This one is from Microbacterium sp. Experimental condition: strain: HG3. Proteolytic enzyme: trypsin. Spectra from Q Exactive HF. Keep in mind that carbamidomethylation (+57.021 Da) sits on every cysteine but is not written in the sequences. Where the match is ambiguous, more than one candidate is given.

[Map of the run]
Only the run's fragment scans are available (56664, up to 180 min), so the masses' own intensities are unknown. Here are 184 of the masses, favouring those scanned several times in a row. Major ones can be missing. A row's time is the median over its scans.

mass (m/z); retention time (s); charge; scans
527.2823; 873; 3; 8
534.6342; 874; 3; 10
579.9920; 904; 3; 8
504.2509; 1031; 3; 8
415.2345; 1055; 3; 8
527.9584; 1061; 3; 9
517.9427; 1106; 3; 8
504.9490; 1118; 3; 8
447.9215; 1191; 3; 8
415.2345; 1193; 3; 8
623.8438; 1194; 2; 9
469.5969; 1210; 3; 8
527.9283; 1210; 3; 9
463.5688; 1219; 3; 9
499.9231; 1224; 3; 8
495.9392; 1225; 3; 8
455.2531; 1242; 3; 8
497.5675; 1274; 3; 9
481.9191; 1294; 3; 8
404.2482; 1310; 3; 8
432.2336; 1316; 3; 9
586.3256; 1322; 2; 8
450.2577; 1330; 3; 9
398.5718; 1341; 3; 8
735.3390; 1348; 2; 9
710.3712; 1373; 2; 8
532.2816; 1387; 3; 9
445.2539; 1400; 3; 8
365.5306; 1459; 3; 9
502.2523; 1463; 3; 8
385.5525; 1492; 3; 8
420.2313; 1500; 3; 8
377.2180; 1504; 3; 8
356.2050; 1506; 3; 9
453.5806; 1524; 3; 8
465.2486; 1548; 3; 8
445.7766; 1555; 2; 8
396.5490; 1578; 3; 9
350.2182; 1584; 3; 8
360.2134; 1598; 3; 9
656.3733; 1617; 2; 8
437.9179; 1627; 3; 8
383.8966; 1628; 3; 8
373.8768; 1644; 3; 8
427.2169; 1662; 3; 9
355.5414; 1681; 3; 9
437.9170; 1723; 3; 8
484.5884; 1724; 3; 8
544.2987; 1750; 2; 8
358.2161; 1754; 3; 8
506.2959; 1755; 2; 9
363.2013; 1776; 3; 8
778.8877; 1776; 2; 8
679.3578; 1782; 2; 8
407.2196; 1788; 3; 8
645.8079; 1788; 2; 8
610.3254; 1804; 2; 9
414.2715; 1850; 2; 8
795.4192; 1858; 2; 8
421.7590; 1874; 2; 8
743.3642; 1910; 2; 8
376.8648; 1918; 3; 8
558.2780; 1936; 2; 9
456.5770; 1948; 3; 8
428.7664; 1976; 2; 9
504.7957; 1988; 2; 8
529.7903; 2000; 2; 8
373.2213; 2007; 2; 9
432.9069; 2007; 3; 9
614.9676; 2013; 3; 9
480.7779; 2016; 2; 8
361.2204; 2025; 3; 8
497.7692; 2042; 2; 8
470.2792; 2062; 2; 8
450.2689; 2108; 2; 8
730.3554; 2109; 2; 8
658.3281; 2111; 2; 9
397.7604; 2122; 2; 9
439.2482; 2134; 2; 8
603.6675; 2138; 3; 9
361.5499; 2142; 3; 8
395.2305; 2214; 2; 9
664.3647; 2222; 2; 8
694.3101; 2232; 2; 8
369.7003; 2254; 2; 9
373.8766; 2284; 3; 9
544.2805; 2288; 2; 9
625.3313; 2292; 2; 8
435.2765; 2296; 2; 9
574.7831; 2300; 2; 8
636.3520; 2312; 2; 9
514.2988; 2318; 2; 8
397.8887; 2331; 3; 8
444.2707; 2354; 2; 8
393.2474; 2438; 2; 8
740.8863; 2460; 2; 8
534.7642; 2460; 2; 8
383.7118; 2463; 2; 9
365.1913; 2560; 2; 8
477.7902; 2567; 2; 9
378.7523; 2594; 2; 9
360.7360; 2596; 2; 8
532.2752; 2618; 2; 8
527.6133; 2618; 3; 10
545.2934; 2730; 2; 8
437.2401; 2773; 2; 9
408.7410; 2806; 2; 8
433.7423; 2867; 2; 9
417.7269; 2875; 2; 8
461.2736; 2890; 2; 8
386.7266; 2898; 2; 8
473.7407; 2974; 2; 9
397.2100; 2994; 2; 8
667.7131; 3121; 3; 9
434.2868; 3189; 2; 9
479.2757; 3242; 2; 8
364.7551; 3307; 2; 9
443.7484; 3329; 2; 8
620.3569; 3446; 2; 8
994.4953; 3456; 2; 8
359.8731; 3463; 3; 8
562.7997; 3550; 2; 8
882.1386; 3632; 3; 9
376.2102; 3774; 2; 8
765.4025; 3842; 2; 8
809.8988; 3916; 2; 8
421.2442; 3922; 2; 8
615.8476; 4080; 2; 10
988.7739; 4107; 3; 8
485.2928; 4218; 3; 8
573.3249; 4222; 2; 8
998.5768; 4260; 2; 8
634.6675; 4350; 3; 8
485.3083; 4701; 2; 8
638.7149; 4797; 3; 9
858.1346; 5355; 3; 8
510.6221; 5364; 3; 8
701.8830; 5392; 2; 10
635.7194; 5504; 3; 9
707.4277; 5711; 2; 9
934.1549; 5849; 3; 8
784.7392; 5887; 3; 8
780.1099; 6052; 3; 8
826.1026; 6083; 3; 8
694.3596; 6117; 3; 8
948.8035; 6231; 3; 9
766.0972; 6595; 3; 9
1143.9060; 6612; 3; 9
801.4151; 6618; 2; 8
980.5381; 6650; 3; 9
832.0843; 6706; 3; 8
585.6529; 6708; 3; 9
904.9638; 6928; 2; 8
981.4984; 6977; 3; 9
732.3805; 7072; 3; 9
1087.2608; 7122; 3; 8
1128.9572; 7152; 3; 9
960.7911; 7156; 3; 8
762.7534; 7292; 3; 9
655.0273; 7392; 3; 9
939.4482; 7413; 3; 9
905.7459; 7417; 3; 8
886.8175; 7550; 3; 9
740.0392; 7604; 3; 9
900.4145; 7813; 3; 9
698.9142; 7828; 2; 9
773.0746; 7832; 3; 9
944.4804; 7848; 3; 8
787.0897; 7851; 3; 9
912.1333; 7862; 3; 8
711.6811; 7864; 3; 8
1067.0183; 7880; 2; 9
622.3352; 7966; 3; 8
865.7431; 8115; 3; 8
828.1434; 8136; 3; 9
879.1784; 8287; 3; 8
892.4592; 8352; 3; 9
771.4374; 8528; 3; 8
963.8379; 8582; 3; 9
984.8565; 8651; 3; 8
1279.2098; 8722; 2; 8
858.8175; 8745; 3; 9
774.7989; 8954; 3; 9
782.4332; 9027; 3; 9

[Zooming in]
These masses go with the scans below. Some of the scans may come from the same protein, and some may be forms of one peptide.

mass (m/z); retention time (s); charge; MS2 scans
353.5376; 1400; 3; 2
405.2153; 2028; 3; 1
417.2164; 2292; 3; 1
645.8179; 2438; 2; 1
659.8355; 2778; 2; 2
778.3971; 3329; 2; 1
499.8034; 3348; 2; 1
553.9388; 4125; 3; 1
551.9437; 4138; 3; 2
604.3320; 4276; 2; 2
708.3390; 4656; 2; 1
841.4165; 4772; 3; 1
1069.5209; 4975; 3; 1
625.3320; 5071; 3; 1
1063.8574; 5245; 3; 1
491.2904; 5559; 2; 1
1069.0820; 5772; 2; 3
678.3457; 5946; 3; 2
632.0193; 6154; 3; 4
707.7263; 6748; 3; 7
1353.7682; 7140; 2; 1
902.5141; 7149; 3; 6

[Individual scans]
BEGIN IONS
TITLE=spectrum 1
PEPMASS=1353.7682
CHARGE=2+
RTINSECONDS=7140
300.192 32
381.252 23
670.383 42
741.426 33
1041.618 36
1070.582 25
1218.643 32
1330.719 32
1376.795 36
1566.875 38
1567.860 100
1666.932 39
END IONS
Peak labels: 670.38 (y6) | 741.43 (y7 +A) | 1070.58 (y10 +SEI) | 1330.72 (y12 +LF) | 1566.88 (y14 +HV) | 300.19 (b3 +VLS) | 381.25 (b4-H2O)
Putative IDs:
#1 VLSVIGDKEVVHVLFSEIAPLVADR as its M+1 isotope [fairly confident]
Source protein: Large ribosomal subunit protein bL17 (rplQ, A0A4Y4B5E9, Microbacterium maritypicum)

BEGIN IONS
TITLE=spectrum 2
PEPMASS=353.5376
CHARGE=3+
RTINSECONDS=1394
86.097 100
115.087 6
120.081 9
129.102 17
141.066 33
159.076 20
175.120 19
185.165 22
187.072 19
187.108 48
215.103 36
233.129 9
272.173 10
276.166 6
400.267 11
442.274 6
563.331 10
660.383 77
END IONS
Peak labels: 175.12 (y1 +R) | 272.17 (y2 +P) | 400.27 (y3 +K) | 563.33 (y4 +Y) | 660.38 (y5 +P) | 187.07 (b2 +AD) | 159.08 (a2) | 187.11 (int(DV-CO)) | 215.10 (int(DV)) | 86.10 (imm(L/I))
Putative IDs:
#1 ADVLPYKPR [confident]

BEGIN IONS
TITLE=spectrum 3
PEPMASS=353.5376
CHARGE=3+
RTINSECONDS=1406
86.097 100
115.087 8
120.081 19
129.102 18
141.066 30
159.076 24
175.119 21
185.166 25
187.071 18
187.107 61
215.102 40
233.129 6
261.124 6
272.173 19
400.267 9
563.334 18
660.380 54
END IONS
Same precursor as scan 2 and at about the same time. Recurring here: that scan's b2, y1, y2, y3, y4 and y5.
Peak labels: 175.12 (y1 +R) | 272.17 (y2 +P) | 400.27 (y3 +K) | 563.33 (y4 +Y) | 660.38 (y5 +P) | 187.07 (b2 +AD) | 159.08 (a2) | 187.11 (int(DV-CO)) | 215.10 (int(DV)) | 233.13 (int(PY-CO)) | 261.12 (int(PY)) | 86.10 (imm(L/I))
Putative IDs:
#1 ADVLPYKPR [confident]

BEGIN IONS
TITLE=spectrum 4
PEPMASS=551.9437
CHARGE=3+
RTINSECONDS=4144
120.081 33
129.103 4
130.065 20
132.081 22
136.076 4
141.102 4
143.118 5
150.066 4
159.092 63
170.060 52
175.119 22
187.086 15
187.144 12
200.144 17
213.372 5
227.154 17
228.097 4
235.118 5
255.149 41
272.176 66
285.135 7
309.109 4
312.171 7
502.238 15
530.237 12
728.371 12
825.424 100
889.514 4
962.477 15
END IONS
Peak labels: 175.12 (y1 +R) | 728.37 (y6) | 825.42 (y7 +P) | 962.48 (y8 +H) | 272.18 (a2) | 235.12 (int(HP)) | 285.14 (int(FH)) | 120.08 (imm(F)) | 136.08 (imm(Y)) | 159.09 (imm(W))
Putative IDs:
#1 WIGSTFHPGYSVFR [fairly confident]
Source protein: Methyltransferase (PWF71_09510, A0AAJ5SL38, Microbacterium maritypicum)

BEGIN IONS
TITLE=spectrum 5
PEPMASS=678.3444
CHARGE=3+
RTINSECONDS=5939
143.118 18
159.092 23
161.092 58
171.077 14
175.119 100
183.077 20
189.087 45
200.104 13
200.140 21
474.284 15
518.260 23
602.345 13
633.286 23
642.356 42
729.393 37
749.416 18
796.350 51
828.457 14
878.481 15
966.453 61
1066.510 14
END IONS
Peak labels: 175.12 (y1 +R) | 518.26 (y4 +DVE) | 633.29 (y5 +D) | 796.35 (y6 +Y) | 966.45 (y8 +GL) | 189.09 (b2 +TS) | 171.08 (b2-H2O) | 161.09 (a2)
Putative IDs:
#1 TSESLVHTLVGLYDDVER [fairly confident]
Source protein: GntR family transcriptional regulator (NMQ05_16110, A0ACD4B4S7, Microbacterium maritypicum)

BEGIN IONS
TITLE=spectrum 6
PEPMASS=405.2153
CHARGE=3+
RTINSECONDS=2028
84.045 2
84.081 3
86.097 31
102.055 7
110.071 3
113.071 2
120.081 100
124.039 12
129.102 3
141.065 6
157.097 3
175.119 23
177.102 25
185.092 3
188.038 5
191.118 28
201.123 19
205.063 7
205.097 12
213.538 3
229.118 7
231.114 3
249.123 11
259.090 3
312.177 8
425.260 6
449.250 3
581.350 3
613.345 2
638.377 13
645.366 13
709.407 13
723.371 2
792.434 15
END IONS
Peak labels: 175.12 (y1 +R) | 312.18 (y2 +H) | 425.26 (y3 +L) | 581.35 (y5 +GV) | 638.38 (y6 +G) | 709.41 (y7 +A) | 229.12 (b2 +VE) | 201.12 (a2) | 129.10 (int(GV-CO)) | 157.10 (int(GV)) | 259.09 (int(EE)) | 84.05 (imm(E-H2O)) | 86.10 (imm(L/I)) | 102.06 (imm(E)) | 110.07 (imm(H)) | 120.08 (imm(F))
Putative IDs:
#1 VEEFAGGVLHR [confident]

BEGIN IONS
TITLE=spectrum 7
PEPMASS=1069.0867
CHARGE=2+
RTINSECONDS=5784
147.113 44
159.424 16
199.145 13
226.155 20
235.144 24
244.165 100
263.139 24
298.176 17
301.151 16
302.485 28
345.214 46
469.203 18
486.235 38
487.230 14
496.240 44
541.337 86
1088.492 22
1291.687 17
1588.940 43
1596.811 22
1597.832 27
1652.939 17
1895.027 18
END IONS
Peak labels: 147.11 (y1 +K) | 244.17 (y2 +P) | 345.21 (y3 +T) | 541.34 (y5 +PV) | 301.15 (b3 +KGD) | 486.24 (b5 +NA) | 1596.81 (b15) | 226.16 (y2-H2O) | 469.20 (b5-NH3) | 298.18 (int(PVT))
Putative IDs:
#1 KGDNAPM(ox)AVIELVLEPVTPK [fairly confident]
Source protein: Large ribosomal subunit protein bL17 (rplQ, A0A4Y4B5E9, Microbacterium maritypicum)

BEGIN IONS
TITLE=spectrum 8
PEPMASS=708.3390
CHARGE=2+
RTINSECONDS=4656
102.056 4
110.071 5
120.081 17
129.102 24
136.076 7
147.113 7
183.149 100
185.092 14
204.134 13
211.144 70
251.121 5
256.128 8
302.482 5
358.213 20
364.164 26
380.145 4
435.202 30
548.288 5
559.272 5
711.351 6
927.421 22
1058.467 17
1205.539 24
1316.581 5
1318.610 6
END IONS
Peak labels: 147.11 (y1 +K) | 204.13 (y2 +G) | 364.16 (y3 +C) | 435.20 (y4 +A) | 548.29 (y5 +I) | 711.35 (y6 +Y) | 927.42 (y8 +TD) | 1058.47 (y9 +M) | 1205.54 (y10 +F) | 1318.61 (y11 +L) | 211.14 (b2 +PL) | 358.21 (b3 +F) | 129.10 (y1-H2O) | 183.15 (a2) | 380.15 (int(TDY)) | 120.08 (imm(F)) | 136.08 (imm(Y))
Putative IDs:
#1 PLFMTDYIACGK [confident]
Source protein: Phosphoribosylformylglycinamidine cyclo-ligase (purM, A0ACD4B6V3, Microbacterium maritypicum)

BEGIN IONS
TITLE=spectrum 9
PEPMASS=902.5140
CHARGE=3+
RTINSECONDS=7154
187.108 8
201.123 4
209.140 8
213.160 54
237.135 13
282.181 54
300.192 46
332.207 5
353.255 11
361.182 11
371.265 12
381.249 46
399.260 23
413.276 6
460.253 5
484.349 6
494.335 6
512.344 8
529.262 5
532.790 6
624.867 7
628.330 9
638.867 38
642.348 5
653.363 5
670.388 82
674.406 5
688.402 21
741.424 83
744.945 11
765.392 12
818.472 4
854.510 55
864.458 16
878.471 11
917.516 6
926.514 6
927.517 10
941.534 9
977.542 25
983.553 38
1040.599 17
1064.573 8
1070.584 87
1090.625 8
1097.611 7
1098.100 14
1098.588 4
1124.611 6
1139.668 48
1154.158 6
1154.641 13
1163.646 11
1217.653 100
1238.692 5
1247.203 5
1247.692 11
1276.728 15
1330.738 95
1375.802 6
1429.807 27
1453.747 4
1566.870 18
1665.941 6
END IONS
Peak labels: 361.18 (y3 +ADR) | 460.25 (y4 +V) | 670.39 (y6 +PL) | 741.42 (y7 +A) | 854.51 (y8 +I) | 983.55 (y9 +E) | 1070.58 (y10 +S) | 1217.65 (y11 +F) | 1330.74 (y12 +L) | 1429.81 (y13 +V) | 1566.87 (y14 +H) | 1665.94 (y15 +V) | 213.16 (b2 +VL) | 300.19 (b3 +S) | 399.26 (b4 +V) | 512.34 (b5 +I) | 941.53 (b9) | 1040.60 (b10 +V) | 1139.67 (b11 +V) | 1276.73 (b12 +H) | 638.87 (b12^2) | 1375.80 (b13 +V) | 688.40 (b13^2) | 744.95 (b14^2 +L) | 818.47 (b15^2 +F) | 926.51 (b17^2 +SE) | 653.36 (y6-NH3) | 282.18 (b3-H2O) | 381.25 (b4-H2O) | 494.34 (b5-H2O) | 917.52 (b17-H2O^2) | 371.27 (a4) | 484.35 (a5) | 187.11 (int(SV)) | 201.12 (int(LS)) | 209.14 (int(VH-CO)) | 237.14 (int(VH)) | 413.28 (int(LSVI))
Putative IDs:
#1 VLSVIGDKEVVHVLFSEIAPLVADR [confident]
Source protein: Large ribosomal subunit protein bL17 (rplQ, A0A4Y4B5E9, Microbacterium maritypicum)

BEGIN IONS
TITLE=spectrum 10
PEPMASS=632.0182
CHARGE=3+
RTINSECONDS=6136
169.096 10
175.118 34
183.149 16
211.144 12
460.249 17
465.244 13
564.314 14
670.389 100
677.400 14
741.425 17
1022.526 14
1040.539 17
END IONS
Compared with scan 9, the neutral mass is about 811.49 Da lighter. Shared peaks include that scan's y4, y6 and y7. Moved by the same mass: scan 9's b12 to 465.24 (b4 here), b13 to 564.31 (b5 here).
Peak labels: 175.12 (y1 +R) | 460.25 (y4 +VAD) | 670.39 (y6 +PL) | 741.43 (y7 +A) | 465.24 (b4) | 564.31 (b5 +V) | 677.40 (b6 +L) | 1040.54 (b9 +FSE) | 1022.53 (b9-H2O) | 169.10 (int(AP)) | 183.15 (int(PL-CO)) | 211.14 (int(PL))
Putative IDs:
#1 EVVHVLFSEIAPLVADR [confident]
Source protein: Large ribosomal subunit protein bL17 (rplQ, A0A4Y4B5E9, Microbacterium maritypicum)

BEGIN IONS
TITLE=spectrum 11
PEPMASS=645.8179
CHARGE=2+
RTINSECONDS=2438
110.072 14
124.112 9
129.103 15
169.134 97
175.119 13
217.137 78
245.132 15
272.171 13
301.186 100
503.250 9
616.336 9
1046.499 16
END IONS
Peak labels: 301.19 (y3 +PGK) | 503.25 (y5 +SD) | 1046.50 (y10) | 245.13 (b2 +IM) | 129.10 (y1-H2O) | 217.14 (a2)
Putative IDs:
#1 IMSDEVLSDPGK [fairly confident]
Source protein: LCP family protein (PWF71_03985, A0AAJ5VCR9, Microbacterium maritypicum)

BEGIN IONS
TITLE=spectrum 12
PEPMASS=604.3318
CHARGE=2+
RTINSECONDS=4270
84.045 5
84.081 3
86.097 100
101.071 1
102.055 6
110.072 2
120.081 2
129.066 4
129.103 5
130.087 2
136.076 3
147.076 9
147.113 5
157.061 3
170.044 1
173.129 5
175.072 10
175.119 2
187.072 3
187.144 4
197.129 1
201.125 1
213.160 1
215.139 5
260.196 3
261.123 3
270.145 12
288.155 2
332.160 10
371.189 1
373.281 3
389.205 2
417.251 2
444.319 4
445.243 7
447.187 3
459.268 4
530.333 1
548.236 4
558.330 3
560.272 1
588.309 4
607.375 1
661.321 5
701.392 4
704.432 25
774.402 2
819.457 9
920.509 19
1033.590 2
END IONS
Peak labels: 147.11 (y1 +K) | 260.20 (y2 +L) | 373.28 (y3 +L) | 444.32 (y4 +A) | 607.38 (y5 +Y) | 704.43 (y6 +P) | 819.46 (y7 +D) | 920.51 (y8 +T) | 1033.59 (y9 +I) | 175.07 (b2 +SS) | 288.16 (b3 +I) | 389.21 (b4 +T) | 129.10 (y1-H2O) | 130.09 (y1-NH3) | 157.06 (b2-H2O) | 270.15 (b3-H2O) | 371.19 (b4-H2O) | 147.08 (a2) | 173.13 (int(SI-CO)) | 187.14 (int(IT-CO)) | 197.13 (int(IT-H2O)) | 201.13 (int(SI)) | 215.14 (int(IT)) | 261.12 (int(PY)) | 332.16 (int(PYA)) | 445.24 (int(PYAL)) | 447.19 (int(DPYA)) | 558.33 (int(PYALL)) | 84.08 (imm(K-NH3)) | 86.10 (imm(L/I)) | 136.08 (imm(Y))
Putative IDs:
#1 SSITDPYALLK [confident]

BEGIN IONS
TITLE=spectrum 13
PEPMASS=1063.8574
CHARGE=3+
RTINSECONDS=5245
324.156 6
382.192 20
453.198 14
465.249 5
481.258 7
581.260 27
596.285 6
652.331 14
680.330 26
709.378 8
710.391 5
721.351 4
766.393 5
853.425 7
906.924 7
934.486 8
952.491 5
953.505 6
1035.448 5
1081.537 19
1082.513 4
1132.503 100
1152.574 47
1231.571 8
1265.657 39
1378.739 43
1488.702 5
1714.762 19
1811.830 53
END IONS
Peak labels: 1035.45 (y9) | 1132.50 (y10 +P) | 1231.57 (y11 +V) | 1714.76 (y15) | 1811.83 (y16 +P) | 382.19 (b3 +MIH) | 481.26 (b4 +V) | 596.29 (b5 +D) | 709.38 (b6 +L) | 766.39 (b7 +G) | 853.43 (b8 +S) | 952.49 (b9 +V) | 1081.54 (b10 +E) | 1152.57 (b11 +A) | 1265.66 (b12 +I) | 1378.74 (b13 +L) | 934.49 (b9-H2O) | 324.16 (int(PPE)) | 453.20 (int(PPEE)) | 465.25 (int(IHVD)) | 581.26 (int(PPEEQ)) | 680.33 (int(PPEEQV))
Putative IDs:
#1 MIHVDLGSVEAILPPEEQVPGEEYTHGSR [confident]

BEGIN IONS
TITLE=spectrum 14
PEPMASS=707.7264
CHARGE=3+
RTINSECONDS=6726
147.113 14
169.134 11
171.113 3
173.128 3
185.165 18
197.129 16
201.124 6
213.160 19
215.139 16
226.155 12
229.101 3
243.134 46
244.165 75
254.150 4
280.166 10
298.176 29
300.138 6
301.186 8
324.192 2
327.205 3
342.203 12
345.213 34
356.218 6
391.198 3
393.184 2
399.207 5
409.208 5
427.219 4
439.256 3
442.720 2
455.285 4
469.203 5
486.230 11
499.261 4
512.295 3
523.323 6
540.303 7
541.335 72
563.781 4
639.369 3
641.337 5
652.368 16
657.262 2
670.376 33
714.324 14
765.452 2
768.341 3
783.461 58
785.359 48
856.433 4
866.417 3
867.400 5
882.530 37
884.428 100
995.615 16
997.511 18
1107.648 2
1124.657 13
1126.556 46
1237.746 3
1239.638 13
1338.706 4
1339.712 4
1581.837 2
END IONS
Relative to scan 7, the neutral mass is about 16.00 Da lighter. Recurring here: that scan's b5, y1, y2, y3 and y5.
Peak labels: 147.11 (y1 +K) | 244.17 (y2 +P) | 345.21 (y3 +T) | 541.34 (y5 +PV) | 670.38 (y6 +E) | 783.46 (y7 +L) | 882.53 (y8 +V) | 995.62 (y9 +L) | 1124.66 (y10 +E) | 1237.75 (y11 +I) | 486.23 (b5) | 714.32 (b7 +PM) | 785.36 (b8 +A) | 393.18 (b8^2) | 884.43 (b9 +V) | 442.72 (b9^2) | 997.51 (b10 +I) | 499.26 (b10^2) | 1126.56 (b11 +E) | 563.78 (b11^2) | 1239.64 (b12 +L) | 1338.71 (b13 +V) | 226.16 (y2-H2O) | 327.21 (y3-H2O) | 523.32 (y5-H2O) | 652.37 (y6-H2O) | 765.45 (y7-H2O) | 469.20 (b5-NH3) | 768.34 (b8-NH3) | 866.42 (b9-H2O) | 867.40 (b9-NH3) | 856.43 (a9) | 169.13 (int(PV-CO)) | 171.11 (int(AV)) | 173.13 (int(VT-CO)) | 185.17 (int(VI-CO)) | 197.13 (int(PV)) | 201.12 (int(VT)) | 213.16 (int(VI)) | 215.14 (int(IE-CO)) | 229.10 (int(PM)) | 243.13 (int(IE)) | 280.17 (int(PVT-H2O)) | 298.18 (int(PVT)) | 300.14 (int(APM)) | 324.19 (int(VIE-H2O)) | 342.20 (int(VIE)) | 356.22 (int(IEL)) | 399.21 (int(PMAV)) | 427.22 (int(EPVT)) | 439.26 (int(VLEP)) | 455.29 (int(VIEL)) | 641.34 (int(PMAVIE)) | 1339.71 (b13 M+1)
Putative IDs:
#1 KGDNAPMAVIELVLEPVTPK [confident]
Source protein: Large ribosomal subunit protein bL17 (rplQ, A0A4Y4B5E9, Microbacterium maritypicum)

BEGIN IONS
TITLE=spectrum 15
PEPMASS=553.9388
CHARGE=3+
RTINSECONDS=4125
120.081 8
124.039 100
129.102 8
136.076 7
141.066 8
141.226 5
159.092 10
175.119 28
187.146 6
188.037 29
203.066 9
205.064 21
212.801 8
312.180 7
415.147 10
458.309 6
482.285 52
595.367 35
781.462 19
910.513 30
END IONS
Peak labels: 175.12 (y1 +R) | 312.18 (y2 +H) | 482.29 (y4 +GL) | 595.37 (y5 +L) | 781.46 (y7 +SV) | 910.51 (y8 +E) | 205.06 (b2 +GM(ox)) | 141.07 (b2-CH4SO) | 203.07 (int(SD))
Putative IDs:
#1 GM(ox)SDETIESVLGLHR [confident]
Source protein: Helix-turn-helix domain-containing protein (NMQ05_12465, A0ACD4B2Q4, Microbacterium maritypicum)

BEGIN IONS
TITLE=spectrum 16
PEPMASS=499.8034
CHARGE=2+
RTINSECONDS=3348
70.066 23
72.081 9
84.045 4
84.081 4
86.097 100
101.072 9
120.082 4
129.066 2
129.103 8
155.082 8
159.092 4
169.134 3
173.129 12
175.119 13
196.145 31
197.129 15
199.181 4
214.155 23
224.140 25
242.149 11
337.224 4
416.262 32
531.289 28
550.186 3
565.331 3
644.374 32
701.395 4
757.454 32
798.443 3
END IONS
Peak labels: 175.12 (y1 +R) | 416.26 (y4 +GIA) | 531.29 (y5 +D) | 644.37 (y6 +I) | 757.45 (y7 +I) | 242.15 (b2 +QL) | 224.14 (b2-H2O) | 337.22 (b3-H2O) | 565.33 (b5-H2O) | 101.07 (a1) | 214.16 (a2) | 84.05 (imm(Q-NH3)) | 86.10 (imm(L/I))
Putative IDs:
#1 QLIIDGIAR [confident]
Source protein: GntR family transcriptional regulator (NMQ05_16110, A0ACD4B4S7, Microbacterium maritypicum)

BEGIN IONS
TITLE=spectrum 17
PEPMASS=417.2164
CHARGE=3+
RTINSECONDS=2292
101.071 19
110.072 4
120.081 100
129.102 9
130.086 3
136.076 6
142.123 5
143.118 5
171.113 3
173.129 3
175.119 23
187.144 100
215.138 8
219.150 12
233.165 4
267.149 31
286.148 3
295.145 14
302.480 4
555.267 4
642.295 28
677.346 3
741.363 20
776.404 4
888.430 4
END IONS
Peak labels: 175.12 (y1 +R) | 555.27 (y4 +HNE) | 642.30 (y5 +S) | 741.36 (y6 +V) | 888.43 (y7 +F) | 215.14 (b2 +TL) | 286.15 (y2-H2O) | 187.14 (a2) | 267.15 (int(FF-CO)) | 295.15 (int(FF)) | 110.07 (imm(H)) | 120.08 (imm(F))
Putative IDs:
#1 TLFFVSHNER [confident]
Source protein: ABC transporter ATP-binding protein (NMQ05_11410, A0ACD4B2B2, Microbacterium maritypicum)

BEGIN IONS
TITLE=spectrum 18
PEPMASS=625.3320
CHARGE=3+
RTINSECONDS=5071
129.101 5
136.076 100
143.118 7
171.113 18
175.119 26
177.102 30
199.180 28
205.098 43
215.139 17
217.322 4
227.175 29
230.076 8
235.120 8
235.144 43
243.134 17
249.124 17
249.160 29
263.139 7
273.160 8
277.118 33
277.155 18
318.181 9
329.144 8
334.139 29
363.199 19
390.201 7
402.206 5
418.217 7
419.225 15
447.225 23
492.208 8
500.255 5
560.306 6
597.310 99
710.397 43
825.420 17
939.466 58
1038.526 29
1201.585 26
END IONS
Peak labels: 175.12 (y1 +R) | 363.20 (y3 +ST) | 500.26 (y4 +H) | 597.31 (y5 +P) | 710.40 (y6 +L) | 825.42 (y7 +D) | 939.47 (y8 +N) | 1038.53 (y9 +V) | 1201.59 (y10 +Y) | 171.11 (b2 +LG) | 318.18 (b3 +F) | 447.23 (b4 +E) | 560.31 (b5 +L) | 143.12 (a2) | 177.10 (int(GF-CO)) | 199.18 (int(LI-CO)) | 205.10 (int(GF)) | 215.14 (int(EL-CO)) | 227.18 (int(LI)) | 230.08 (int(ND)) | 235.12 (int(PH)) | 235.14 (int(YV-CO)) | 243.13 (int(EL)) | 249.12 (int(FE-CO)) | 249.16 (int(IY-CO)) | 263.14 (int(YV)) | 277.12 (int(FE)) | 277.16 (int(IY)) | 329.14 (int(VND)) | 334.14 (int(GFE)) | 390.20 (int(FEL)) | 492.21 (int(YVND)) | 136.08 (imm(Y))
Putative IDs:
#1 LGFELIYVNDLPHSTR [confident]
Source protein: Helix-turn-helix domain-containing protein (NMQ05_12465, A0ACD4B2Q4, Microbacterium maritypicum)

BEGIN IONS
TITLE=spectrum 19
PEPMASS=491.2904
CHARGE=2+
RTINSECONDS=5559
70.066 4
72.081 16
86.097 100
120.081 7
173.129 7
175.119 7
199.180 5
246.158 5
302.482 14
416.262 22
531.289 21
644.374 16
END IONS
Compared with scan 16, this peptide measures about 17.03 Da lighter. Recurring here: that scan's y1, y4, y5 and y6.
Peak labels: 175.12 (y1 +R) | 246.16 (y2 +A) | 416.26 (y4 +GI) | 531.29 (y5 +D) | 644.37 (y6 +I) | 86.10 (imm(L/I))
Putative IDs:
#1 (pyro)-QLIIDGIAR [confident]
Source protein: GntR family transcriptional regulator (NMQ05_16110, A0ACD4B4S7, Microbacterium maritypicum)

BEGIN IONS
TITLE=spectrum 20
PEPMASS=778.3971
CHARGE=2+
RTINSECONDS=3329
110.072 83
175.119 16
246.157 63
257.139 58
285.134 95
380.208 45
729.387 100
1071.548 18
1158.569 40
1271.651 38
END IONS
Peak labels: 175.12 (y1 +R) | 246.16 (y2 +A) | 729.39 (y7) | 1071.55 (y11) | 1158.57 (y12 +S) | 1271.65 (y13 +L) | 285.13 (b2 +HF) | 380.21 (b3-H2O) | 257.14 (a2) | 110.07 (imm(H))
Putative IDs:
#1 HFLSLGGDPGITDAR [fairly confident]

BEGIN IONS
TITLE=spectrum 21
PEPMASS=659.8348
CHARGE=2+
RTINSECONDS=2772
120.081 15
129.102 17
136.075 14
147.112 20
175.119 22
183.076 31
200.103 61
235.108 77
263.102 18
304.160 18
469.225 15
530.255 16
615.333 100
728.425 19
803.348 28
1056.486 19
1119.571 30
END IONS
Peak labels: 147.11 (y1 +K) | 615.33 (y5) | 728.43 (y6 +L) | 1119.57 (y9 +NNY) | 200.10 (b2 +AQ) | 129.10 (y1-H2O) | 183.08 (b2-NH3) | 136.08 (imm(Y))
Putative IDs:
#1 AQNNYLPEIEK [fairly confident]
Source protein: Helix-turn-helix domain-containing protein (NMQ05_12465, A0ACD4B2Q4, Microbacterium maritypicum)

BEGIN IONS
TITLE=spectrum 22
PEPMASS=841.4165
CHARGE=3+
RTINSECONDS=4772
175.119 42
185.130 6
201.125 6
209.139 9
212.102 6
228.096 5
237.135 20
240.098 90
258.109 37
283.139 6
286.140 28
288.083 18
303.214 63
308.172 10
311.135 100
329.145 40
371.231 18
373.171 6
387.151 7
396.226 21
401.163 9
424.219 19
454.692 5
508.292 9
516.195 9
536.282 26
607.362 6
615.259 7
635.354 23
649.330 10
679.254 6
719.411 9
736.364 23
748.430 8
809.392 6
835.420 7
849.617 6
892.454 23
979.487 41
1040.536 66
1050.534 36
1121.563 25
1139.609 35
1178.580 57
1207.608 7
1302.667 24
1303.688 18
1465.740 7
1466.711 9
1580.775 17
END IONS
Peak labels: 175.12 (y1 +R) | 649.33 (y5) | 736.36 (y6 +S) | 892.45 (y8 +GV) | 979.49 (y9 +S) | 1050.53 (y10 +A) | 1121.56 (y11 +A) | 1178.58 (y12 +G) | 286.14 (b3 +LDG) | 536.28 (b5 +IH) | 635.35 (b6 +V) | 748.43 (b7 +L) | 1207.61 (b11) | 201.13 (a2) | 508.29 (a5) | 308.17 (int(GIH))
Putative IDs:
#1 LDGIHVLLDCAHGAASGVSPETFR [confident]

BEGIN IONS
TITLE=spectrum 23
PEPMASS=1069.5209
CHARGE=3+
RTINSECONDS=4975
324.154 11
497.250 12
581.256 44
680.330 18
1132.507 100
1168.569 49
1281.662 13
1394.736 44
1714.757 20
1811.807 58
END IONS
Peak labels: 1132.51 (y10) | 680.33 (y12^2 +QV) | 1714.76 (y15 +PEE) | 1811.81 (y16 +P) | 497.25 (b4) | 1168.57 (b11) | 1281.66 (b12 +I) | 1394.74 (b13 +L) | 324.15 (int(PPE)) | 581.26 (int(PPEEQ))
Putative IDs:
#1 M(ox)IHVDLGSVEAILPPEEQVPGEEYTHGSR as its M+1 isotope [fairly confident]

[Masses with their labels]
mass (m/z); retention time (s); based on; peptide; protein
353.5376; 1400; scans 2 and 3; ADVLPYKPR; -
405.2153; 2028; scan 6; VEEFAGGVLHR; -
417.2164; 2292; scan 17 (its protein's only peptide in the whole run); TLFFVSHNER; ABC transporter ATP-binding protein (A0ACD4B2B2) (rests on one peptide)
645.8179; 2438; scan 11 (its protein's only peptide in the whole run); IMSDEVLSDPGK; LCP family protein (A0AAJ5VCR9) (rests on one peptide)
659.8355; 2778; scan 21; AQNNYLPEIEK; Helix-turn-helix domain-containing protein (A0ACD4B2Q4)
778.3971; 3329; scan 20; HFLSLGGDPGITDAR; -
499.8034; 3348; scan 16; QLIIDGIAR; GntR family transcriptional regulator (A0ACD4B4S7)
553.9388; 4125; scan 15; GM(ox)SDETIESVLGLHR; Helix-turn-helix domain-containing protein (A0ACD4B2Q4)
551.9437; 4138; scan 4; WIGSTFHPGYSVFR; Methyltransferase (A0AAJ5SL38)
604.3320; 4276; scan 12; SSITDPYALLK; -
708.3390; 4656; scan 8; PLFMTDYIACGK; purM
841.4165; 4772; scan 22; LDGIHVLLDCAHGAASGVSPETFR; -
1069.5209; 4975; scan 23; M(ox)IHVDLGSVEAILPPEEQVPGEEYTHGSR as its M+1 isotope; -
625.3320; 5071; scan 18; LGFELIYVNDLPHSTR; Helix-turn-helix domain-containing protein (A0ACD4B2Q4)
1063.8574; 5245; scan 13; MIHVDLGSVEAILPPEEQVPGEEYTHGSR; -
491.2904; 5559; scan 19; (pyro)-QLIIDGIAR; GntR family transcriptional regulator (A0ACD4B4S7)
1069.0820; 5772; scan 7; KGDNAPM(ox)AVIELVLEPVTPK; rplQ
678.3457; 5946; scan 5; TSESLVHTLVGLYDDVER; GntR family transcriptional regulator (A0ACD4B4S7)
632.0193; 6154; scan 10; EVVHVLFSEIAPLVADR; rplQ
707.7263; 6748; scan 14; KGDNAPMAVIELVLEPVTPK; rplQ
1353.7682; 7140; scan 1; VLSVIGDKEVVHVLFSEIAPLVADR as its M+1 isotope; rplQ
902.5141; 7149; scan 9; VLSVIGDKEVVHVLFSEIAPLVADR; rplQ

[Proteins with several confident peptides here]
- Scans 1, 7, 9, 10 and 14: 3 peptides of Large ribosomal subunit protein bL17 (rplQ, A0A4Y4B5E9, Microbacterium maritypicum). These scans cover residues 66-90 and 104-123 of its 186 residues.
- Scans 5, 16 and 19: 2 peptides of GntR family transcriptional regulator (NMQ05_16110, A0ACD4B4S7, Microbacterium maritypicum). These scans cover residues 22-30 and 84-101 of its 270 residues.
- Scans 15, 18 and 21: 3 peptides of Helix-turn-helix domain-containing protein (NMQ05_12465, A0ACD4B2Q4, Microbacterium maritypicum). These scans cover residues 107-121, 150-160 and 188-203 of its 480 residues.